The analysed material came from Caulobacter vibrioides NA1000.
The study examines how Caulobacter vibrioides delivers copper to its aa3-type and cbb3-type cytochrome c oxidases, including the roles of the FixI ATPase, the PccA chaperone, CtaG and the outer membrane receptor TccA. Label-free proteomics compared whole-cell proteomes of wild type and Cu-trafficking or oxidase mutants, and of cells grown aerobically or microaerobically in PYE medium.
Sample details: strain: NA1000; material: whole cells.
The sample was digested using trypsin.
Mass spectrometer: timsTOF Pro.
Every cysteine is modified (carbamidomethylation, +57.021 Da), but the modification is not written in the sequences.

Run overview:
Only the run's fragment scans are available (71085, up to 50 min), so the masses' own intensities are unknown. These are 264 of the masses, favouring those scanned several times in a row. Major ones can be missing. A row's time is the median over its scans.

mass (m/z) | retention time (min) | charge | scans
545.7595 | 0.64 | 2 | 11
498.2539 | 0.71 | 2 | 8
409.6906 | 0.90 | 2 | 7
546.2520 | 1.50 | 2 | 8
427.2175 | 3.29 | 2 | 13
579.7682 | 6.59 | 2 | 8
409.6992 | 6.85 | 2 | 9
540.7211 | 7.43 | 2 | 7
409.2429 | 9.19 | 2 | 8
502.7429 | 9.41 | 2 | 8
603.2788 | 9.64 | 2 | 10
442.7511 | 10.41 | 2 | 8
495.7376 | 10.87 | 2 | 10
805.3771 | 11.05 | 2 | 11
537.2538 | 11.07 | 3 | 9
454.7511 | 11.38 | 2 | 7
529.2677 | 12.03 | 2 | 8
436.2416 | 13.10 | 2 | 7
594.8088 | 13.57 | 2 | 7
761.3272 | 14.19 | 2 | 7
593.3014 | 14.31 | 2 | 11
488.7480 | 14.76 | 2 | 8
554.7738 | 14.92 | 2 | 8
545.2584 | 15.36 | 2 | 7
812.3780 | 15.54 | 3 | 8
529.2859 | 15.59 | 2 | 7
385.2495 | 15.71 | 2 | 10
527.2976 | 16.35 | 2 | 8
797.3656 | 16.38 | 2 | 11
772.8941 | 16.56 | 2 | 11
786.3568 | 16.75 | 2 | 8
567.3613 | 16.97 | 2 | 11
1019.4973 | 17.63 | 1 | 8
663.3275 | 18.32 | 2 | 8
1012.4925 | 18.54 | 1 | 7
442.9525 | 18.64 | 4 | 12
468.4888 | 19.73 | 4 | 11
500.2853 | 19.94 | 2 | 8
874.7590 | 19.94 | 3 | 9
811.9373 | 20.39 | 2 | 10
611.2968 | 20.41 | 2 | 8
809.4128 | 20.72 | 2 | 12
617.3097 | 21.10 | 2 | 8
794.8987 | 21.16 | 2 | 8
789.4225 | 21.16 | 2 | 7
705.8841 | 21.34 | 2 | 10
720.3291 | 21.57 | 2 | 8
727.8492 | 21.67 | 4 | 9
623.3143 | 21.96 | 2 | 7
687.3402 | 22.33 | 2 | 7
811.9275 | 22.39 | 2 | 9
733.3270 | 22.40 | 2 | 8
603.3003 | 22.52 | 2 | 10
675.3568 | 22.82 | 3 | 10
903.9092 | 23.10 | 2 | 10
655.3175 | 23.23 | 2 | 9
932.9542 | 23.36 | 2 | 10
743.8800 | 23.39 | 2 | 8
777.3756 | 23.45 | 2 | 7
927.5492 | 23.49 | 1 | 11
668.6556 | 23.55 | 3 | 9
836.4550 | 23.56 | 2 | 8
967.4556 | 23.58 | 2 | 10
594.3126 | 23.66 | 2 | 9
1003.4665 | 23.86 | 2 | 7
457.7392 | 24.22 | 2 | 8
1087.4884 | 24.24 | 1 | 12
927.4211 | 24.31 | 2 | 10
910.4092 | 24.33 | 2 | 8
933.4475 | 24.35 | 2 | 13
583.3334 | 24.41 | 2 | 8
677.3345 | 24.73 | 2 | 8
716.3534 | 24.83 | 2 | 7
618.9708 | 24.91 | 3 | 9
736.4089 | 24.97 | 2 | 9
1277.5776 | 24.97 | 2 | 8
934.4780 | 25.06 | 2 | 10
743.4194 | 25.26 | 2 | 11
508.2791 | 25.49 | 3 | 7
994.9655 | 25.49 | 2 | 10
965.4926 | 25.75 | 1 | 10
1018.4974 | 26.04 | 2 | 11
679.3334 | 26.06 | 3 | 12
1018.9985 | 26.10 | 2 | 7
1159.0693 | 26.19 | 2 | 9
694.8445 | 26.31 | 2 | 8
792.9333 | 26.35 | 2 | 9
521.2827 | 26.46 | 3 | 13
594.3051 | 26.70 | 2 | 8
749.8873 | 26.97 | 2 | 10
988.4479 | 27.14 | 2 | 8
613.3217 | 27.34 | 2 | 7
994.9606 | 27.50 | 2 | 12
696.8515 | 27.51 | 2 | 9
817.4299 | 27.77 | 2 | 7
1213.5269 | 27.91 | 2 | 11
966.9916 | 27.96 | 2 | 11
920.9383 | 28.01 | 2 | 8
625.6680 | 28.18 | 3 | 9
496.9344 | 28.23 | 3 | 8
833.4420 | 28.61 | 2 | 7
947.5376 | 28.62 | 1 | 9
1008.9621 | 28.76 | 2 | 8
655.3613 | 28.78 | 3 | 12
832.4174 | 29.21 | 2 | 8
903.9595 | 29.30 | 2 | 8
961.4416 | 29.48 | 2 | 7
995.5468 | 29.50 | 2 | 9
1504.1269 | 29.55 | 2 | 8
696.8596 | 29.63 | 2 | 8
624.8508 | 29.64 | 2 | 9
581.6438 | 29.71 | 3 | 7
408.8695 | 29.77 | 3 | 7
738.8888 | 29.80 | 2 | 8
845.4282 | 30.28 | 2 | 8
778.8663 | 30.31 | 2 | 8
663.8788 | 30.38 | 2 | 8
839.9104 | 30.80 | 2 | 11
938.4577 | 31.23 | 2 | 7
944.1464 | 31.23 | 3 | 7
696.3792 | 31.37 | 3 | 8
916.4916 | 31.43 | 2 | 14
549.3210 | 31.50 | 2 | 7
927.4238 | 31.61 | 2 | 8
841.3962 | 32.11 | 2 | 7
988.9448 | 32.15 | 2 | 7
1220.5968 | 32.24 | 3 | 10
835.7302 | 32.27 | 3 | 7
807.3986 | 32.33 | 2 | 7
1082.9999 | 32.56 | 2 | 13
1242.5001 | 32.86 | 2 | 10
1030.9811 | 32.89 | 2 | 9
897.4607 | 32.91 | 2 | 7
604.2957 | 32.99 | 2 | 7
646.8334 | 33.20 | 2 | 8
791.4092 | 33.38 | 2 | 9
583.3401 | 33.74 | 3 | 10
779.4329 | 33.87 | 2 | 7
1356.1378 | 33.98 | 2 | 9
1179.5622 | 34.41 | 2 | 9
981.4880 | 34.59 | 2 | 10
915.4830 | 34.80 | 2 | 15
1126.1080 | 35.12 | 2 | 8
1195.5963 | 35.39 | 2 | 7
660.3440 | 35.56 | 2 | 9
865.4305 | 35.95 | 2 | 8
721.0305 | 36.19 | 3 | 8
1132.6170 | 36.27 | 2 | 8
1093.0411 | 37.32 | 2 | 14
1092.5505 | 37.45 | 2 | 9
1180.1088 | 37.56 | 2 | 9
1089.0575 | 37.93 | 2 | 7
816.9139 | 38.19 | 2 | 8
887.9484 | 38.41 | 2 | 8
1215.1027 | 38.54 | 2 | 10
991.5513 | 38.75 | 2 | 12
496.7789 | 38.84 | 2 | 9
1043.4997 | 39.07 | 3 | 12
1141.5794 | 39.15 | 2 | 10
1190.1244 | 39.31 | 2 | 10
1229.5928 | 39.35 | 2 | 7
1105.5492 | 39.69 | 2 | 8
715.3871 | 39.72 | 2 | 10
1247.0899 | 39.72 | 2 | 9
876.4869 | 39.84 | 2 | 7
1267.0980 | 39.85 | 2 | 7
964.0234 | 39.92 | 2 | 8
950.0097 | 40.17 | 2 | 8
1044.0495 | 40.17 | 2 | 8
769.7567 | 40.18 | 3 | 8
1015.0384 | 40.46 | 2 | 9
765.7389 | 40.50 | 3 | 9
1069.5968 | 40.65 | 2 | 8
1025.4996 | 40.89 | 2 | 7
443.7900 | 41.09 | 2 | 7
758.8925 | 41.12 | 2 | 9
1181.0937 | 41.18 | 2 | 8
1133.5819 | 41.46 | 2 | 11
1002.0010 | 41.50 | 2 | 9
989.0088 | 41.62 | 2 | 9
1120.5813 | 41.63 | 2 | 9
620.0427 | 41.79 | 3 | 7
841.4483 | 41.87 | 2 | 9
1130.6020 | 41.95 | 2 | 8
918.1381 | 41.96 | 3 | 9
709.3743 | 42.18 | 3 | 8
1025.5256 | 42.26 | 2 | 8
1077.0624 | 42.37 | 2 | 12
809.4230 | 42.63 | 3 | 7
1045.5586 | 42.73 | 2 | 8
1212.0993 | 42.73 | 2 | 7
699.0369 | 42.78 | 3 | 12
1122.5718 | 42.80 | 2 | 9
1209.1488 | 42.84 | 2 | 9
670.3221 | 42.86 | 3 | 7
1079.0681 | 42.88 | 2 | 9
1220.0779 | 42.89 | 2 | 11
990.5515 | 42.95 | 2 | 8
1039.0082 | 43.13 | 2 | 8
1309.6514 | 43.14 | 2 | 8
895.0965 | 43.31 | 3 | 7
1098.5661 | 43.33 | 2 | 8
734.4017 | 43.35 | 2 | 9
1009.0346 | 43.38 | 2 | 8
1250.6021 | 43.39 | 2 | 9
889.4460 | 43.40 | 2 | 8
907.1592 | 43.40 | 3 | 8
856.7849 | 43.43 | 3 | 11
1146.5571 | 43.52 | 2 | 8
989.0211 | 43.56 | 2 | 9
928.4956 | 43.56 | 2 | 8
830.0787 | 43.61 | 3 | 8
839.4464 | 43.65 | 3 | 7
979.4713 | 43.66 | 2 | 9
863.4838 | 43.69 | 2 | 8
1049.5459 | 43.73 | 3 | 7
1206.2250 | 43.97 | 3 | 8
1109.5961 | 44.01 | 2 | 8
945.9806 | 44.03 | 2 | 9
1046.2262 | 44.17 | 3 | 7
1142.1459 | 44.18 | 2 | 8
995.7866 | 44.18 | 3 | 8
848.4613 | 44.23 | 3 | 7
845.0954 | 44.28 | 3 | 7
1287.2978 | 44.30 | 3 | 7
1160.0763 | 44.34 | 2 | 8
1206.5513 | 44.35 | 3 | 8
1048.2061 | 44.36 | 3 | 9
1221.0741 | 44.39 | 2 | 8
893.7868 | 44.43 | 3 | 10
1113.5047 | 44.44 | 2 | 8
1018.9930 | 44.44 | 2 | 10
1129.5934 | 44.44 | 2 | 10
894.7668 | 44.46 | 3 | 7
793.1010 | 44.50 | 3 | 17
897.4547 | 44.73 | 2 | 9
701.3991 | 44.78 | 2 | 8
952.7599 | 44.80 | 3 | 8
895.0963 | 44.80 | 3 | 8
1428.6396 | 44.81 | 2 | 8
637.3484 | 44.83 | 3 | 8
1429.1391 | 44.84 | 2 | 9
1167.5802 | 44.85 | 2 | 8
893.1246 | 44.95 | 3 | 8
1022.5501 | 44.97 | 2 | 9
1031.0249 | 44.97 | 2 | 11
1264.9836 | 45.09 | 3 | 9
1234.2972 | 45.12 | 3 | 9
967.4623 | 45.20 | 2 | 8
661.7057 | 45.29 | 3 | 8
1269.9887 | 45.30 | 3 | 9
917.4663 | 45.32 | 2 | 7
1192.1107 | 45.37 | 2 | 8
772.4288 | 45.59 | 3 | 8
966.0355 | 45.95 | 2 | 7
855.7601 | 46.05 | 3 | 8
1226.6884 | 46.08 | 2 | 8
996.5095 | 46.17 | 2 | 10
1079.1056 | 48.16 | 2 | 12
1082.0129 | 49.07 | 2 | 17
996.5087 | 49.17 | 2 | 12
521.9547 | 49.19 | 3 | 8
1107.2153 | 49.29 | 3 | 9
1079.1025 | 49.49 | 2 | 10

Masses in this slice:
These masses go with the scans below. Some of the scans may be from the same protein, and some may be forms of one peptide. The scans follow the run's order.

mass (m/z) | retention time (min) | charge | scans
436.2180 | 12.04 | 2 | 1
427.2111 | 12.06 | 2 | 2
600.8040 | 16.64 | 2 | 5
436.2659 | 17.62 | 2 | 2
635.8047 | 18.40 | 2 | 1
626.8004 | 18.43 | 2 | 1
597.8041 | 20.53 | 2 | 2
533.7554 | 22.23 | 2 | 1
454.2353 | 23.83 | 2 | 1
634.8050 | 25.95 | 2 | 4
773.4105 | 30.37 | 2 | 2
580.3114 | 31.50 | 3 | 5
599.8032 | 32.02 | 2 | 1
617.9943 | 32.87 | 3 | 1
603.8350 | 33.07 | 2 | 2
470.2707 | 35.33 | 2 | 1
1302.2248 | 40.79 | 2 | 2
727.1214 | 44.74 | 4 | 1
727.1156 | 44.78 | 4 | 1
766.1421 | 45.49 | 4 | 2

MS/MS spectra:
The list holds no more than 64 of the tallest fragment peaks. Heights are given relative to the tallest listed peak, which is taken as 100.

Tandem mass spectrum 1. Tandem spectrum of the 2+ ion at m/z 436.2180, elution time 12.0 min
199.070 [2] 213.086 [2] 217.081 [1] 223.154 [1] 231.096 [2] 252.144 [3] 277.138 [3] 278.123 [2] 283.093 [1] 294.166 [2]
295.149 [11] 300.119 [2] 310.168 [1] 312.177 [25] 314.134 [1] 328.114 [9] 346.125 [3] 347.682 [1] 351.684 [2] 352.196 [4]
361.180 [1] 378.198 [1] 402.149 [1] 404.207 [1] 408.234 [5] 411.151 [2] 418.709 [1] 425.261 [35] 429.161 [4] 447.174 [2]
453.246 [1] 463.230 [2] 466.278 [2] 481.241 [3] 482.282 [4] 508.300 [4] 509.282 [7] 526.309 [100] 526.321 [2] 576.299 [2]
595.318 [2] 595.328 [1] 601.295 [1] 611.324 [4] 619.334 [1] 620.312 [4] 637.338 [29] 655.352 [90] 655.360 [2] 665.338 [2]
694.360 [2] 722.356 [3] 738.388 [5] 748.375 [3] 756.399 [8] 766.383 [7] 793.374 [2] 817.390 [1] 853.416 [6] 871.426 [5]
Top hit: DTETLHR - high
Fragment assignments: 199.070 b2-H2O, 213.086 internal TE-H2O, 217.081 b2, 231.096 internal TE, 294.166 y2-H2O, 295.149 y2-NH3, 312.177 y2, 328.114 b3-H2O, 346.125 b3, 352.196 internal TLH, 408.234 y3-NH3, 425.261 y3, 429.161 b4-H2O, 447.174 b4, 481.241 internal ETLH, 508.300 y4-H2O, 509.282 y4-NH3, 526.309 y4, 637.338 y5-H2O, 655.352 y5, 738.388 y6-H2O, 756.399 y6, 871.426 prec

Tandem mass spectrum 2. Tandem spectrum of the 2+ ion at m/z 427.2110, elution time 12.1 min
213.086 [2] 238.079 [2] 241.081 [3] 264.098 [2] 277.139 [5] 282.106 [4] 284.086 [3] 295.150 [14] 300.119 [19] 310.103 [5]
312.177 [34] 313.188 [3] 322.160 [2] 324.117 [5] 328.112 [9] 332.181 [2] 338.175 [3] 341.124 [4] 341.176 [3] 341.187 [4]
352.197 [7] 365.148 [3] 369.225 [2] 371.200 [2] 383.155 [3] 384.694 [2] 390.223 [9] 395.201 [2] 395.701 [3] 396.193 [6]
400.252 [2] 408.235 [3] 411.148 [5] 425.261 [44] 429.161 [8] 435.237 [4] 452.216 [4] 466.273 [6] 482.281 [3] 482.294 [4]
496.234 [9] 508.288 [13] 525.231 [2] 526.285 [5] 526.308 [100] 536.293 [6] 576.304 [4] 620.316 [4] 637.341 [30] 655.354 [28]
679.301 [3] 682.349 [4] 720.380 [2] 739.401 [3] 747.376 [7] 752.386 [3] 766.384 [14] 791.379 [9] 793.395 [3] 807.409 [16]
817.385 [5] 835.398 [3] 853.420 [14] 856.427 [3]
Compared with scan 1, this peptide measures about 18.01 Da lighter. The peaks in common include that scan's y2, y3, y4 and y5. Shifted by that mass: scan 1's b3 to 328.112, b4 to 429.161.
Top hit: DT(-18.01)ETLHR - low; else DTE(-18.01)TLHR - very low; else D(-18.01)TETLHR - very low
The fragments leave the site open.
Fragment assignments under the best match: 213.086 internal T(-18.01)E, 295.150 y2-NH3, 300.119 a3, 310.103 b3-H2O, 312.177 y2, 328.112 b3, 352.197 internal TLH, 408.235 y3-NH3, 411.148 b4-H2O, 425.261 y3, 429.161 b4, 526.308 y4, 637.341 y5-H2O, 655.354 y5, 679.301 b6, 720.380 y6-H2O

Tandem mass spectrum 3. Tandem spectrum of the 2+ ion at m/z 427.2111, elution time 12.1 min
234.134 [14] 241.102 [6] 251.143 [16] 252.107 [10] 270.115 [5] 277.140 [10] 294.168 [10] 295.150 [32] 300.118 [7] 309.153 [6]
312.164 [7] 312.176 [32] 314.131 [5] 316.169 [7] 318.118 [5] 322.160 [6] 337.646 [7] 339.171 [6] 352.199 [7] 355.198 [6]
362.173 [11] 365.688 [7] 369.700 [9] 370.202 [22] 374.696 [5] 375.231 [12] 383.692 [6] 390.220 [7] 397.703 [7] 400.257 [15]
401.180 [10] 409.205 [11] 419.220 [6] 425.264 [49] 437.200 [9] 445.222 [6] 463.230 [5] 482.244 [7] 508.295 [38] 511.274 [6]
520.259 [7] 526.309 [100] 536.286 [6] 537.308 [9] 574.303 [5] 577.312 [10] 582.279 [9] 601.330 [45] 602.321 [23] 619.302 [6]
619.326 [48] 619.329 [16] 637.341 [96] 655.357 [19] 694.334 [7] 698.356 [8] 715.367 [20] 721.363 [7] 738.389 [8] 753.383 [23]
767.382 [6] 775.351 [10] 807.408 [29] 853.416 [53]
Top hit: DTE(-18.01)TLHR - low; else DTET(-18.01)LHR - very low; else DT(-18.01)ETLHR - very low
The fragments leave the site open.
Fragment assignments under the best match: 294.168 y2-H2O, 295.150 y2-NH3, 300.118 a3, 312.176 y2, 352.199 internal TLH, 369.700 y6^2+, 425.264 y3, 463.230 internal E(-18.01)TLH, 508.295 y4-H2O, 526.309 y4, 619.329 y5-H2O, 637.341 y5, 721.363 y6-NH3, 738.389 y6, 853.416 prec

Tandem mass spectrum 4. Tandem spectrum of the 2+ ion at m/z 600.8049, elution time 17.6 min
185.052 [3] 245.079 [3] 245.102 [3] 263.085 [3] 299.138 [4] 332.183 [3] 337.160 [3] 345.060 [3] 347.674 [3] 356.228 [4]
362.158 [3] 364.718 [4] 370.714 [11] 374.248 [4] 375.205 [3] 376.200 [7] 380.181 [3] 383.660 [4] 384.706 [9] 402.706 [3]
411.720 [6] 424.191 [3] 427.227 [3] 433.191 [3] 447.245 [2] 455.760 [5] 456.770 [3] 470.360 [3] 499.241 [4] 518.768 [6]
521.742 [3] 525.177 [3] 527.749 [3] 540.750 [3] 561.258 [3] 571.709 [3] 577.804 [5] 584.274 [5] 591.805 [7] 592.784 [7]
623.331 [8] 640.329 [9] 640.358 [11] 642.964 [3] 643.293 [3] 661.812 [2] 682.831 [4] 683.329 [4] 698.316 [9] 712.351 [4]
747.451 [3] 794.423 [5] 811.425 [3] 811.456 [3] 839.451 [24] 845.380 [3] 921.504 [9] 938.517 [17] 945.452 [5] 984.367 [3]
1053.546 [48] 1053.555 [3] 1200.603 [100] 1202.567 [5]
Top hit: KQVFHQAVDE - high
Fragment assignments: 245.079 y2-H2O, 263.085 y2, 337.160 internal HQA, 356.228 b3, 362.158 y3, 375.205 internal QVF, 376.200 b6-NH3^2+, 384.706 b6^2+, 411.720 b7-NH3^2+, 433.191 y4, 518.768 b9-NH3^2+, 527.749 y9-H2O^2+, 561.258 y5, 591.805 prec-H2O^2+, 623.331 b5-NH3, 640.358 b5, 698.316 y6, 811.456 a7, 839.451 b7, 845.380 y7, 921.504 b8-NH3, 938.517 b8, 1053.546 b9, 1200.603 prec

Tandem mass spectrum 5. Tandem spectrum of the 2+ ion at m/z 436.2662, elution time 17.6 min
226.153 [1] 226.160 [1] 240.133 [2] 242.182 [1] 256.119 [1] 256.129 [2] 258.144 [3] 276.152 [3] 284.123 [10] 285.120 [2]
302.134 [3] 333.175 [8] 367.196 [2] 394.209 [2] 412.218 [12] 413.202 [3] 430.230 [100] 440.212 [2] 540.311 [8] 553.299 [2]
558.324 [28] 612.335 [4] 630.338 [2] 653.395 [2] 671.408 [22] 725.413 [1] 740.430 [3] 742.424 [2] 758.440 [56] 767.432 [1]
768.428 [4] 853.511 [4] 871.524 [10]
Top hit: LSLKPGEK - high
Fragment assignments: 226.153 internal KP, 258.144 y2-H2O, 276.152 y2, 284.123 internal PGE, 333.175 y3, 412.218 y4-H2O, 413.202 y4-NH3, 430.230 y4, 540.311 y5-H2O, 558.324 y5, 653.395 y6-H2O, 671.408 y6, 725.413 b7, 740.430 y7-H2O, 758.440 y7, 871.524 prec

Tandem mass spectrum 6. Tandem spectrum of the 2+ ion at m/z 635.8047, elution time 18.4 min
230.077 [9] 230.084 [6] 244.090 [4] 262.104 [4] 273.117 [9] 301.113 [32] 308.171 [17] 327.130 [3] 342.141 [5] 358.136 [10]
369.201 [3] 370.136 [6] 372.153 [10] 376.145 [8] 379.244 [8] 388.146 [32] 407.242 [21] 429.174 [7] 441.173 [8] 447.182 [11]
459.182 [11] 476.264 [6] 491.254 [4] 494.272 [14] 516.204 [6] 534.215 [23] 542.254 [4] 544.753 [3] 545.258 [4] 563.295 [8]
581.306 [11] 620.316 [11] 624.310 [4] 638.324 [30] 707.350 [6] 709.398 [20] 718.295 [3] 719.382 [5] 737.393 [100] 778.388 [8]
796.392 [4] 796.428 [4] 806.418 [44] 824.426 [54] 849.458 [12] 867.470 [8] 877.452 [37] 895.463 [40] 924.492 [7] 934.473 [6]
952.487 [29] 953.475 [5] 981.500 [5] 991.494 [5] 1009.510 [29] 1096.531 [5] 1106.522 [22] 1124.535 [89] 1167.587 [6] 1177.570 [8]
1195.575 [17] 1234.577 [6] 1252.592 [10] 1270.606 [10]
Top hit: LGHVSSGVSAGGDAG - high
Fragment assignments: 230.077 internal GGD, 244.090 y3-H2O, 262.104 y3, 301.113 y4-H2O, 308.171 b3, 358.136 y5-H2O, 369.201 b8^2+, 376.145 y5, 379.244 a4, 407.242 b4, 429.174 y6-H2O, 447.182 y6, 476.264 b5-H2O, 494.272 b5, 516.204 y7-H2O, 534.215 y7, 563.295 b6-H2O, 581.306 b6, 620.316 b7-H2O, 638.324 b7, 709.398 a8, 719.382 b8-H2O, 737.393 b8, 796.428 a9, 806.418 b9-H2O, 824.426 b9, 867.470 a10, 877.452 b10-H2O, 895.463 b10, 924.492 a11, 934.473 b11-H2O, 952.487 b11, 991.494 b12-H2O, 1009.510 b12, 1096.531 a13, 1106.522 b13-H2O, 1124.535 b13, 1177.570 b14-H2O, 1195.575 b14, 1270.606 prec

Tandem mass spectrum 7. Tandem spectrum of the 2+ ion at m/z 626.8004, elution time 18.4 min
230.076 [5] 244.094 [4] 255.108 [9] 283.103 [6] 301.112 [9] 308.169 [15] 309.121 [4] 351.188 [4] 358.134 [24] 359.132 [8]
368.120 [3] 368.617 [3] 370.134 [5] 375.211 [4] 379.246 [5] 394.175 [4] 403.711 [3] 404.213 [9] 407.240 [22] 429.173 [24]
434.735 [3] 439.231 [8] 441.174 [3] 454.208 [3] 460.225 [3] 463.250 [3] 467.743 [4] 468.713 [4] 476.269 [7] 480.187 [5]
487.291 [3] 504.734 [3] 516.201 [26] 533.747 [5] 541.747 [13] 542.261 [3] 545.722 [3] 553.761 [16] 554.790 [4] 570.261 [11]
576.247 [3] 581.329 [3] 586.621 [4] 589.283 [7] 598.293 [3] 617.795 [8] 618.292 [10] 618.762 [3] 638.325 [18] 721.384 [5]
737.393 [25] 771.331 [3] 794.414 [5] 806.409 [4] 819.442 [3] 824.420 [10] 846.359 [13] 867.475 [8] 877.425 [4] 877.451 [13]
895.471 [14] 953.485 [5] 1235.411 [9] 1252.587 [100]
Compared with scan 6, this peptide measures about 18.01 Da lighter. The peaks in common include scan 6's b3, b4, b7, b8, b9 and b10. Shifted by that mass: scan 6's y3 to 244.094, y5 to 358.134, y6 to 429.173, y7 to 516.201.
Top hit: LGHVSSGVSAGGD(-18.01)AG - medium; else LGHVSSGVS(-18.01)AGGDAG - very low
The fragments leave the site open.
Fragment assignments under the best match: 244.094 y3, 283.103 y4-H2O, 301.112 y4, 308.169 b3, 358.134 y5, 379.246 a4, 403.711 b9-H2O^2+, 407.240 b4, 429.173 y6, 439.231 b10-H2O^2+, 467.743 b11-H2O^2+, 476.269 b5-H2O, 516.201 y7, 541.747 y13^2+, 553.761 b13^2+, 570.261 y14^2+, 589.283 b14^2+, 617.795 prec-H2O^2+, 618.292 prec-NH3^2+, 638.325 b7, 737.393 b8, 806.409 b9-H2O, 824.420 b9, 846.359 y11, 877.451 b10-H2O, 895.471 b10, 1252.587 prec

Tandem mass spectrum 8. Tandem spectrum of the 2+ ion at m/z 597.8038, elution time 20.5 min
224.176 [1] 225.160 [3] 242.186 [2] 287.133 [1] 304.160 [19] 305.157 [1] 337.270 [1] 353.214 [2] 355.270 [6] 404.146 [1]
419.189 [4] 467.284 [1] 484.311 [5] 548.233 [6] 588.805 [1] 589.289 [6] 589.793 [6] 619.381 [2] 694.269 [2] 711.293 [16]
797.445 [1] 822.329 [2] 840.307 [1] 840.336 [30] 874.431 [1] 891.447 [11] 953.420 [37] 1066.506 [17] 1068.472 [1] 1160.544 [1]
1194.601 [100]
Top hit: KLIEYEDER - high
Fragment assignments: 224.176 b2-H2O, 225.160 b2-NH3, 242.186 b2, 287.133 y2-NH3, 304.160 y2, 355.270 b3, 419.189 y3, 467.284 b4-NH3, 484.311 b4, 548.233 y4, 588.805 prec-H2O^2+, 589.289 prec-NH3^2+, 589.793 prec-NH3^2+ 13C, 694.269 y5-NH3, 711.293 y5, 822.329 y6-H2O, 840.336 y6, 891.447 b7, 953.420 y7, 1066.506 y8, 1194.601 prec

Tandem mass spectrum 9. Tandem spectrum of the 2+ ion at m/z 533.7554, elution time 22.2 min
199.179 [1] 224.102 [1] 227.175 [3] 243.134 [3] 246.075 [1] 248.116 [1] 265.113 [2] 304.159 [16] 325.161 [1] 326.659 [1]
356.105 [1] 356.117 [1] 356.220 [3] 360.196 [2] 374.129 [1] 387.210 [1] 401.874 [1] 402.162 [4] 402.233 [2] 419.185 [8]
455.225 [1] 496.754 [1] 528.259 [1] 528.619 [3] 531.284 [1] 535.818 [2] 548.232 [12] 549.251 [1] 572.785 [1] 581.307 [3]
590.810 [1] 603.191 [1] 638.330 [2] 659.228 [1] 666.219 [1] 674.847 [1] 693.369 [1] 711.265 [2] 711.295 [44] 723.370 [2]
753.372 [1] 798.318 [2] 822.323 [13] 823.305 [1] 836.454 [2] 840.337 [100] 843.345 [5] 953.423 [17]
Relative to scan 8, the neutral mass is about 128.10 Da lighter. The peaks in common include scan 8's y2, y3, y4, y5, y6 and y7. Moved by the same mass: that scan's b3 to 227.175 (b2 here), b4 to 356.220 (b3 here).
Top hit: LIEYEDER - high
Fragment assignments: 199.179 a2, 227.175 b2, 243.134 internal IE, 304.159 y2, 356.220 b3, 402.162 y3-NH3, 419.185 y3, 548.232 y4, 711.295 y5, 822.323 y6-H2O, 823.305 y6-NH3, 840.337 y6, 953.423 y7

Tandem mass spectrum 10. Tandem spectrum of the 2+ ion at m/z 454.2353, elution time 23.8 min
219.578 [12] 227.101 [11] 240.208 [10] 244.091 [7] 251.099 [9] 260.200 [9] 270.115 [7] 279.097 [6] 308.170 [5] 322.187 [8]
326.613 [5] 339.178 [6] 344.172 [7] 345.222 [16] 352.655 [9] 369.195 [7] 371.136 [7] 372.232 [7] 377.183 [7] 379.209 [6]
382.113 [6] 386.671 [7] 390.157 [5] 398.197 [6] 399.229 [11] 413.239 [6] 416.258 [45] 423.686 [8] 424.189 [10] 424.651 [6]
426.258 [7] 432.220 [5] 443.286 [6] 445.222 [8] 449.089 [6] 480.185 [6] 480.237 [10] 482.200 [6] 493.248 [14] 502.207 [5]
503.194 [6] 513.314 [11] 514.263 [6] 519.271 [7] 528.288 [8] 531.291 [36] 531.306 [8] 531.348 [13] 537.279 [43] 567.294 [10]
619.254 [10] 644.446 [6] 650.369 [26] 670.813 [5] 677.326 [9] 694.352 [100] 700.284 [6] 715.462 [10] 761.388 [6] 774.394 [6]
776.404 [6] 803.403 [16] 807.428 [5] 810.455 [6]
Top hit: NVYDAGIR - high
Fragment assignments: 244.091 internal DAG, 345.222 y3, 377.183 b3, 399.229 y4-NH3, 416.258 y4, 445.222 prec-H2O^2+, 514.263 y5-NH3, 531.291 y5, 677.326 y6-NH3, 694.352 y6, 776.404 y7-NH3

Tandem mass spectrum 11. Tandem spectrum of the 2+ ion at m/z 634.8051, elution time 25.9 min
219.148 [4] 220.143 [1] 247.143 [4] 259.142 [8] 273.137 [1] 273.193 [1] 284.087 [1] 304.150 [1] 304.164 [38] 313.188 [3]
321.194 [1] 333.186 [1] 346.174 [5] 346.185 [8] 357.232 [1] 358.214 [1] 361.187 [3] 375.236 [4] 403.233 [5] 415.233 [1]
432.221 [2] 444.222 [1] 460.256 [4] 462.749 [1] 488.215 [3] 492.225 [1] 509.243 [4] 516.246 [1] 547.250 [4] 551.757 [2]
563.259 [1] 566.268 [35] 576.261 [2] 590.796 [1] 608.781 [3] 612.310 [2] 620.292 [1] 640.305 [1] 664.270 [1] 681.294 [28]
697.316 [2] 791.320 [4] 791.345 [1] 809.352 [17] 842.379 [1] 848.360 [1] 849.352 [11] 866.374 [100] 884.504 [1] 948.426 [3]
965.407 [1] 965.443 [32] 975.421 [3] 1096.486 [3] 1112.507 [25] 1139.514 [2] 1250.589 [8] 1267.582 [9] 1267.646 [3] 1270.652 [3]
Top hit: GVFVGQDGYGNR - high
Fragment assignments: 219.148 internal VF-CO, 247.143 internal VF, 304.164 b3, 346.185 y3, 375.236 a4, 403.233 b4, 432.221 internal FVGQ, 460.256 b5, 492.225 y4-NH3, 509.243 y4, 566.268 y5, 664.270 y6-NH3, 681.294 y6, 791.345 y7-H2O, 809.352 y7, 848.360 y8-H2O, 849.352 y8-NH3, 866.374 y8, 948.426 y9-NH3, 965.443 y9, 1112.507 y10

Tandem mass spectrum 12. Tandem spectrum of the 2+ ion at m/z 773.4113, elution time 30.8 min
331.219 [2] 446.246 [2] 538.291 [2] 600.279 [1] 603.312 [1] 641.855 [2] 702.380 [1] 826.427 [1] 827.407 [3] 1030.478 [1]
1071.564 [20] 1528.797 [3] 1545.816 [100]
Top hit: FVLN(+0.98)GAVVQNGDRR - fairly high
Fragment assignments: 331.219 y2, 446.246 y3, 600.279 y5-NH3, 603.312 b6, 702.380 b7, 826.427 y7-H2O, 827.407 y7-NH3, 1071.564 y10, 1545.816 prec

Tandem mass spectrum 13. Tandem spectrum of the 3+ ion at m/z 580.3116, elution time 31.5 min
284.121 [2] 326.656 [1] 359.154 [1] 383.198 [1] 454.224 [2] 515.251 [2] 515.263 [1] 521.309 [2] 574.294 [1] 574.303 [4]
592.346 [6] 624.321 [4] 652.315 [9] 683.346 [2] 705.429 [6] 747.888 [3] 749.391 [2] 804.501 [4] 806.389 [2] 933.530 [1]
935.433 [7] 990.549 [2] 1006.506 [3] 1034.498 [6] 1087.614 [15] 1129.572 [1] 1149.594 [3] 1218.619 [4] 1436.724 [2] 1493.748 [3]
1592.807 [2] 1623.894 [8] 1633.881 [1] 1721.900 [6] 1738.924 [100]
Top hit: DKDRHPGEVLAFAGVK - high
Fragment assignments: 284.121 internal PGE, 326.656 b5^2+, 359.154 b3, 515.263 b4, 521.309 y5, 574.294 b10^2+, 574.303 prec-H2O^3+, 592.346 y6, 624.321 a5, 652.315 b5, 683.346 b12^2+, 705.429 y7, 804.501 y8, 806.389 b7, 933.530 y9, 935.433 b8, 990.549 y10, 1006.506 a9, 1034.498 b9, 1087.614 y11, 1129.572 b10-H2O, 1218.619 b11, 1436.724 b13, 1493.748 b14, 1592.807 b15, 1623.894 y15, 1738.924 prec

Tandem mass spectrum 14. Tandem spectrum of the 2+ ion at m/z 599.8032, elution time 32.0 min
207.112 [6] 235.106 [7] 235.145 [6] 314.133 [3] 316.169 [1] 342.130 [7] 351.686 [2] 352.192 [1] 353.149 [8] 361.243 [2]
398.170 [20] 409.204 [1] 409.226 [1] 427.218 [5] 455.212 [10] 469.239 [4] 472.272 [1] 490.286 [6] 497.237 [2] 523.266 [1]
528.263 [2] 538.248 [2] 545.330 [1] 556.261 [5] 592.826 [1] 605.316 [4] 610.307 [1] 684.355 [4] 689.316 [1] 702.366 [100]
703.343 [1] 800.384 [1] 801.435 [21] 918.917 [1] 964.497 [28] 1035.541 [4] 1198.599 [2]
Top hit: YAYVPDELTK - high
Fragment assignments: 207.112 a2, 235.106 b2, 342.130 internal PDE, 351.686 y6^2+, 361.243 y3, 398.170 b3, 455.212 internal PDEL, 472.272 y4-H2O, 490.286 y4, 497.237 b4, 556.261 internal PDELT, 605.316 y5, 684.355 y6-H2O, 702.366 y6, 801.435 y7, 964.497 y8, 1035.541 y9, 1198.599 prec

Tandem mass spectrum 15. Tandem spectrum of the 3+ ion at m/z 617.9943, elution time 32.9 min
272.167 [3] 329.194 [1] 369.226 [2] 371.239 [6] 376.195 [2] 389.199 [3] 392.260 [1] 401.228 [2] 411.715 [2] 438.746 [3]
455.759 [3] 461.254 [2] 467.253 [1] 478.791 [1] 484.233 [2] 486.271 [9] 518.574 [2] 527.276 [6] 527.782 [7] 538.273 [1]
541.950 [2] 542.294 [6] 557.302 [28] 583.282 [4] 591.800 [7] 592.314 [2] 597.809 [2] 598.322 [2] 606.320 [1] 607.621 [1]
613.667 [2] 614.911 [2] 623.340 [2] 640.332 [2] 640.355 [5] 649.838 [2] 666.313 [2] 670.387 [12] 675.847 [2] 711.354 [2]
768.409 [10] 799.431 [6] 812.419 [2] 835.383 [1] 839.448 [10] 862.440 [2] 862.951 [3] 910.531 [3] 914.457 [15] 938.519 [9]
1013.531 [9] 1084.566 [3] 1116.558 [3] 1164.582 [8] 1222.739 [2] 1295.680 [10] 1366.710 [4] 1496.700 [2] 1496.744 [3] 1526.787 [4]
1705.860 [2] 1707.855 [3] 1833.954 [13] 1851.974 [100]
Against scan 4, this peptide measures about 651.37 Da heavier. Recurring here: that scan's b5, b7 and b8. Moved by the same mass: scan 4's y2 to 914.457 (y8 here), y3 to 1013.531 (y9 here), y4 to 1084.566 (y10 here), y7 to 1496.744 (y13 here).
Top hit: KQVFHQAVDELADVPR - high
Fragment assignments: 272.167 y2, 371.239 y3, 376.195 b6-NH3^2+, 411.715 b7-NH3^2+, 461.254 b8-NH3^2+, 484.233 internal FHQA, 486.271 y4, 527.276 b9^2+, 527.782 b9^2+ 13C, 557.302 y5, 583.282 b10-NH3^2+, 591.800 b10^2+, 597.809 y11-H2O^2+, 640.355 b5, 670.387 y6, 768.409 b6, 799.431 y7, 839.448 b7, 862.440 y15^2+, 914.457 y8, 938.519 b8, 1013.531 y9, 1084.566 y10, 1164.582 b10-H2O, 1295.680 b11, 1366.710 b12, 1496.744 y13, 1705.860 y15-H2O, 1851.974 prec

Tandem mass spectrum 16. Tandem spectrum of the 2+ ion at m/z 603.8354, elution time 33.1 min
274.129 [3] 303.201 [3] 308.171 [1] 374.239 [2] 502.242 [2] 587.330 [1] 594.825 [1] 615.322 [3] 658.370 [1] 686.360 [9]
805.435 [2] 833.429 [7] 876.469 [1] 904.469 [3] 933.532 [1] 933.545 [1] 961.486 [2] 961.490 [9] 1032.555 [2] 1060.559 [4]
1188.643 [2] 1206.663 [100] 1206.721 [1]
Top hit: HPGE(-18.01)VLAFAGVK - very low
Fragment assignments: 274.129 b3-H2O, 303.201 y3, 308.171 b6^2+, 374.239 y4, 502.242 b5, 587.330 a6, 594.825 prec-H2O^2+, 615.322 b6, 658.370 a7, 686.360 b7, 805.435 a8, 833.429 b8, 876.469 a9, 904.469 b9, 961.490 b10, 1060.559 b11, 1206.663 prec

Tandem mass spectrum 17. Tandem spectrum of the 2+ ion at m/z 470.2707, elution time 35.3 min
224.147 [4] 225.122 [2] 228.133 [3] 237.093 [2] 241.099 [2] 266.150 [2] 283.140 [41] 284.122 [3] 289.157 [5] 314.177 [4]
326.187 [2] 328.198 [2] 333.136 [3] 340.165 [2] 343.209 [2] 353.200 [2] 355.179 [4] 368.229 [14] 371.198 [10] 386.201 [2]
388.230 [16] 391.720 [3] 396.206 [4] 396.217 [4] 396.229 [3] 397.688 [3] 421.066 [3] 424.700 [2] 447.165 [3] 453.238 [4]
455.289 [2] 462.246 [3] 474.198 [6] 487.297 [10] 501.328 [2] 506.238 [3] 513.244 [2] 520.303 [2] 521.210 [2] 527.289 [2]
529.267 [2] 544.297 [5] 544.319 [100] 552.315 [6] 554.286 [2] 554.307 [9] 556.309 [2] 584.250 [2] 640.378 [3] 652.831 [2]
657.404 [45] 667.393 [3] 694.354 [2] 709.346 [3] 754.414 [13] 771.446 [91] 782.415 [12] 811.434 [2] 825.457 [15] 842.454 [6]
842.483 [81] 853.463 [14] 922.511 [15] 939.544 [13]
Top hit: PANLGVVNR - high
Fragment assignments: 228.133 internal NL, 283.140 b3, 289.157 y2, 388.230 y3, 487.297 y4, 527.289 y5-NH3, 544.319 y5, 552.315 b6, 640.378 y6-NH3, 657.404 y6, 754.414 y7-NH3, 771.446 y7, 825.457 y8-NH3, 842.483 y8

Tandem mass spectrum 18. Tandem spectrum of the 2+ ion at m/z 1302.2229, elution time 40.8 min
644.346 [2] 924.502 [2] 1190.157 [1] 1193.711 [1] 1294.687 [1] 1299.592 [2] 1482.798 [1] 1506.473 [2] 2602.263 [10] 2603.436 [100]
Top hit: KPGDVIVNTVVAGGQLSQPVPVSWR - low
Fragment assignments: 644.346 y5, 924.502 b9, 1193.711 b12, 2603.436 prec

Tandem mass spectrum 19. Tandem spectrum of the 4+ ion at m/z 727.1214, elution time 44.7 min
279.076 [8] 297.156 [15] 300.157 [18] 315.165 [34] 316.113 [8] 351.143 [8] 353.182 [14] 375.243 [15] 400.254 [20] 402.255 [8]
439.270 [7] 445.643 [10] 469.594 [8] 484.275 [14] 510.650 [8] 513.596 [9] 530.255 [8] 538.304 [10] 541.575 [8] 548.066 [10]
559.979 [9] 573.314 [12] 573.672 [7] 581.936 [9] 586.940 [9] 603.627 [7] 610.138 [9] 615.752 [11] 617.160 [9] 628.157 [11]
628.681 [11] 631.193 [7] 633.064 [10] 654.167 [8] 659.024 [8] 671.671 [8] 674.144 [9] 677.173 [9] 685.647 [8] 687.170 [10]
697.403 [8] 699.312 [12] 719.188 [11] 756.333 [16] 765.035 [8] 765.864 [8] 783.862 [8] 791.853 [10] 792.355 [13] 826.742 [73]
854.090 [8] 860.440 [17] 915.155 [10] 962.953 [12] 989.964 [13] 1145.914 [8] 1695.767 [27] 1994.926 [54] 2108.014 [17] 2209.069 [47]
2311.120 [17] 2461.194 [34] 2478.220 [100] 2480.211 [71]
Top hit: GLSGLPATTIADIIADHEAHFSDAQAAGR - fairly high
Fragment assignments: 297.156 b4-H2O, 300.157 internal IAD, 315.165 b4, 484.275 internal PATTI, 530.255 y10^2+, 573.314 y6, 603.627 y17^3+, 756.333 y14^2+, 791.853 y15^2+, 792.355 y15^2+ 13C, 826.742 y24^3+, 1695.767 y16, 1994.926 y19, 2108.014 y20, 2209.069 y21, 2461.194 y24-NH3, 2478.220 y24

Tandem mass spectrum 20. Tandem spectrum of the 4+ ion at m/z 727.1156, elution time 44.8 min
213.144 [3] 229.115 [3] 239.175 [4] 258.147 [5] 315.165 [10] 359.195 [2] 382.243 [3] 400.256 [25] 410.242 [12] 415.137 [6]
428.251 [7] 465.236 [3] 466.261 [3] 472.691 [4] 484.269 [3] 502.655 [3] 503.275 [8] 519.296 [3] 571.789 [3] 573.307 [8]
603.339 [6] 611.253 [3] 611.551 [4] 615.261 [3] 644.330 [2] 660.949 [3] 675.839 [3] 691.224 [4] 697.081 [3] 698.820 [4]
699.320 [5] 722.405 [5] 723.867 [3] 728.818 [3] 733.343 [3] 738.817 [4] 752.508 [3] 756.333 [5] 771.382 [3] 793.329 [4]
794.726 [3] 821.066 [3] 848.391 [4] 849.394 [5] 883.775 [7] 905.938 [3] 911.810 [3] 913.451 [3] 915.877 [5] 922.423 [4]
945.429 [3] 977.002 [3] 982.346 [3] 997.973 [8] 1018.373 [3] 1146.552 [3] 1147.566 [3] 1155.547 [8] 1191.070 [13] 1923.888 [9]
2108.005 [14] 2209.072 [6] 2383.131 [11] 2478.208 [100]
The same precursor as scan 19 and at about the same time. Shared peaks include that scan's b4, y6, y14^2+, y20, y21 and y24.
Top hit: GLSGLPATTIADIIADHEAHFSDAQAAGR - high
Fragment assignments: 258.147 b3, 315.165 b4, 400.256 a5, 410.242 b5-H2O, 428.251 b5, 573.307 y6, 698.820 y13^2+, 699.320 y13^2+ 13C, 756.333 y14^2+, 848.391 y16^2+, 922.423 y9, 997.973 y19^2+, 1146.552 y22-H2O^2+, 1155.547 y22^2+, 1191.070 y23^2+, 1923.888 y18, 2108.005 y20, 2209.072 y21, 2478.208 y24

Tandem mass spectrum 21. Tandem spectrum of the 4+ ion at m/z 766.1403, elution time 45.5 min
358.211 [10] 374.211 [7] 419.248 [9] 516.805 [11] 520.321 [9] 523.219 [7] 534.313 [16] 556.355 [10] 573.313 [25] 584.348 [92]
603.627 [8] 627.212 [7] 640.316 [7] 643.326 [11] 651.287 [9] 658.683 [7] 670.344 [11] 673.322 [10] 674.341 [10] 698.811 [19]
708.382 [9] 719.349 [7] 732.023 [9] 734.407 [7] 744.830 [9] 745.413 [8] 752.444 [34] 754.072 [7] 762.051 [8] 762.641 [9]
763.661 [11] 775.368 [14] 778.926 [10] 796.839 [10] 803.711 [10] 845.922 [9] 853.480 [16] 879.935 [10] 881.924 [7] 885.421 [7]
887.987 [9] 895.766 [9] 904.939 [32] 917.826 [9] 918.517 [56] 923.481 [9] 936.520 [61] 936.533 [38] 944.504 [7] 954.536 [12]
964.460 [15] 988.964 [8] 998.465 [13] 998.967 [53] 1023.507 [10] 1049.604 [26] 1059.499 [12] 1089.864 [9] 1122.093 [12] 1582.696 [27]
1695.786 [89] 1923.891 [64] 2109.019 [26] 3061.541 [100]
Relative to scan 19, the neutral mass is about 156.08 Da heavier. Recurring here: scan 19's y6, y16 and y17^3+.
Top hit: RGLSGLPATTIADIIADHEAHFSDAQAAGR - fairly high
Fragment assignments: 374.211 y4, 534.313 b11^2+, 556.355 a6, 573.313 y6, 584.348 b6, 603.627 y17^3+, 698.811 y13^2+, 752.444 b8, 775.368 y8, 853.480 b9, 904.939 y17^2+, 936.520 b10-H2O, 954.536 b10, 988.964 y19-H2O^2+, 1049.604 b11-H2O, 1059.499 y10, 1582.696 y15, 1695.786 y16, 1923.891 y18, 3061.541 prec

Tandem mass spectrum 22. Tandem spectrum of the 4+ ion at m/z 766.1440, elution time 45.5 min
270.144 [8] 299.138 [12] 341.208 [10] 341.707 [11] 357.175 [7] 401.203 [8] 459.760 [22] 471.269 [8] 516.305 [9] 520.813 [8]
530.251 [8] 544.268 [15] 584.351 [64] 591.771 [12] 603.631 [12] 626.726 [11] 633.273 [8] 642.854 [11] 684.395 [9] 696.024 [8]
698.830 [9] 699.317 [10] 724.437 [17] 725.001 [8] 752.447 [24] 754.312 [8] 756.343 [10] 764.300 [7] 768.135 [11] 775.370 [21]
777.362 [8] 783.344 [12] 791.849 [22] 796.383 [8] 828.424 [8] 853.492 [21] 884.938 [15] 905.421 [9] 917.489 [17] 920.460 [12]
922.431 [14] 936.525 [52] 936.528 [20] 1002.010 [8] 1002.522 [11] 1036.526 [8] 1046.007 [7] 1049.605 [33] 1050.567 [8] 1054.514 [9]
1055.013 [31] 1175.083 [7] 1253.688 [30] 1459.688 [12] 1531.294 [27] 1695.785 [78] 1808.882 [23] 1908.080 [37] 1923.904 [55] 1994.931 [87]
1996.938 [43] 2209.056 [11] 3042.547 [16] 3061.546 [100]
Same precursor as scan 21 and at about the same time. Shared peaks include that scan's b6, b8, b9, y8, y16, y17^3+ and y18.
Top hit: RGLSGLPATTIADIIADHEAHFSDAQAAGR - high
Fragment assignments: 270.144 internal PAT, 341.208 b7^2+, 401.203 internal TIAD, 471.269 b5, 530.251 y10^2+, 584.351 b6, 603.631 y17^3+, 698.830 y13^2+, 752.447 b8, 756.343 y14^2+, 775.370 y8, 783.344 y15-NH3^2+, 791.849 y15^2+, 853.492 b9, 905.421 y9-NH3, 920.460 b27^3+, 922.431 y9, 936.528 b10-H2O, 1046.007 y20-NH3^2+, 1049.605 b11-H2O, 1054.514 y20^2+, 1253.688 b13, 1695.785 y16, 1808.882 y17, 1923.904 y18, 1994.931 y19, 2209.056 y21, 3061.546 prec

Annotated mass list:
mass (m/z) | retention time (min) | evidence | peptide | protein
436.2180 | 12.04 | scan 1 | DTETLHR | Methyltransferase (A0A0H3C813)
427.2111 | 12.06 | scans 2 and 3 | DT(-18.01)ETLHR (site uncertain) | Methyltransferase (A0A0H3C813)
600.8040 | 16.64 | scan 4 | KQVFHQAVDE | Organic solvent resistance transport system Ttg2D protein (A0A0H3CD94)
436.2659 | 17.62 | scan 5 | LSLKPGEK | flbT
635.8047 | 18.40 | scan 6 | LGHVSSGVSAGGDAG | flbT
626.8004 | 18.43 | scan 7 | LGHVSSGVSAGGD(-18.01)AG (site uncertain) | flbT
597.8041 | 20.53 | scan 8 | KLIEYEDER | flbT
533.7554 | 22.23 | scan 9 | LIEYEDER | flbT
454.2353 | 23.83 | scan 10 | NVYDAGIR | Methyltransferase (A0A0H3C813)
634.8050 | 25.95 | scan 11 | GVFVGQDGYGNR | NADH dehydrogenase (A0A0H3C8M7)
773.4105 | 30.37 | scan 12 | FVLN(+0.98)GAVVQNGDRR | flbT
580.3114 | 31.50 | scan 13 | DKDRHPGEVLAFAGVK | Methyltransferase (A0A0H3C813)
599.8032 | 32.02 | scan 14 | YAYVPDELTK | Methyltransferase (A0A0H3C813)
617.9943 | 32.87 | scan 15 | KQVFHQAVDELADVPR | Organic solvent resistance transport system Ttg2D protein (A0A0H3CD94)
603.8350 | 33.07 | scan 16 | HPGE(-18.01)VLAFAGVK (only a guess) | Methyltransferase (A0A0H3C813), if the peptide is right
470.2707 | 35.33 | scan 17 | PANLGVVNR | Methyltransferase (A0A0H3C813)
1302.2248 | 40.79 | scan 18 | KPGDVIVNTVVAGGQLSQPVPVSWR (uncertain) | Organic solvent resistance transport system Ttg2D protein (A0A0H3CD94), if the peptide is right
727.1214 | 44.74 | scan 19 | GLSGLPATTIADIIADHEAHFSDAQAAGR | Conserved hypothetical membrane protein (A0A0H3CCG6)
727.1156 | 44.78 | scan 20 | GLSGLPATTIADIIADHEAHFSDAQAAGR | Conserved hypothetical membrane protein (A0A0H3CCG6)
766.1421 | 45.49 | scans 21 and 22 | RGLSGLPATTIADIIADHEAHFSDAQAAGR | Conserved hypothetical membrane protein (A0A0H3CCG6)

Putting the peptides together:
- Scans 1, 2, 3, 10, 13, 14 and 17: 5 peptides of Methyltransferase (CCNA_01415, A0A0H3C813). These scans cover residues 59-74, 104-113, 168-176, 203-209 and 243-250 of its 265 residues. Scan 16 may belong here too.
- Scans 4 and 15: 2 peptides of Organic solvent resistance transport system Ttg2D protein (CCNA_03807, A0A0H3CD94). These scans cover residues 73-88 of its 220 residues. Scan 18 may belong here too.
- Scans 5, 6, 7, 8, 9 and 12: 5 peptides of Probable flagellum biosynthesis repressor protein FlbT (flbT, B8H5S2). These scans cover residues 5-26 and 118-141 of its 141 residues.
- Scans 19, 20, 21 and 22: 2 peptides of Conserved hypothetical membrane protein (CCNA_03520, A0A0H3CCG6). These scans cover residues 12-41 of its 187 residues.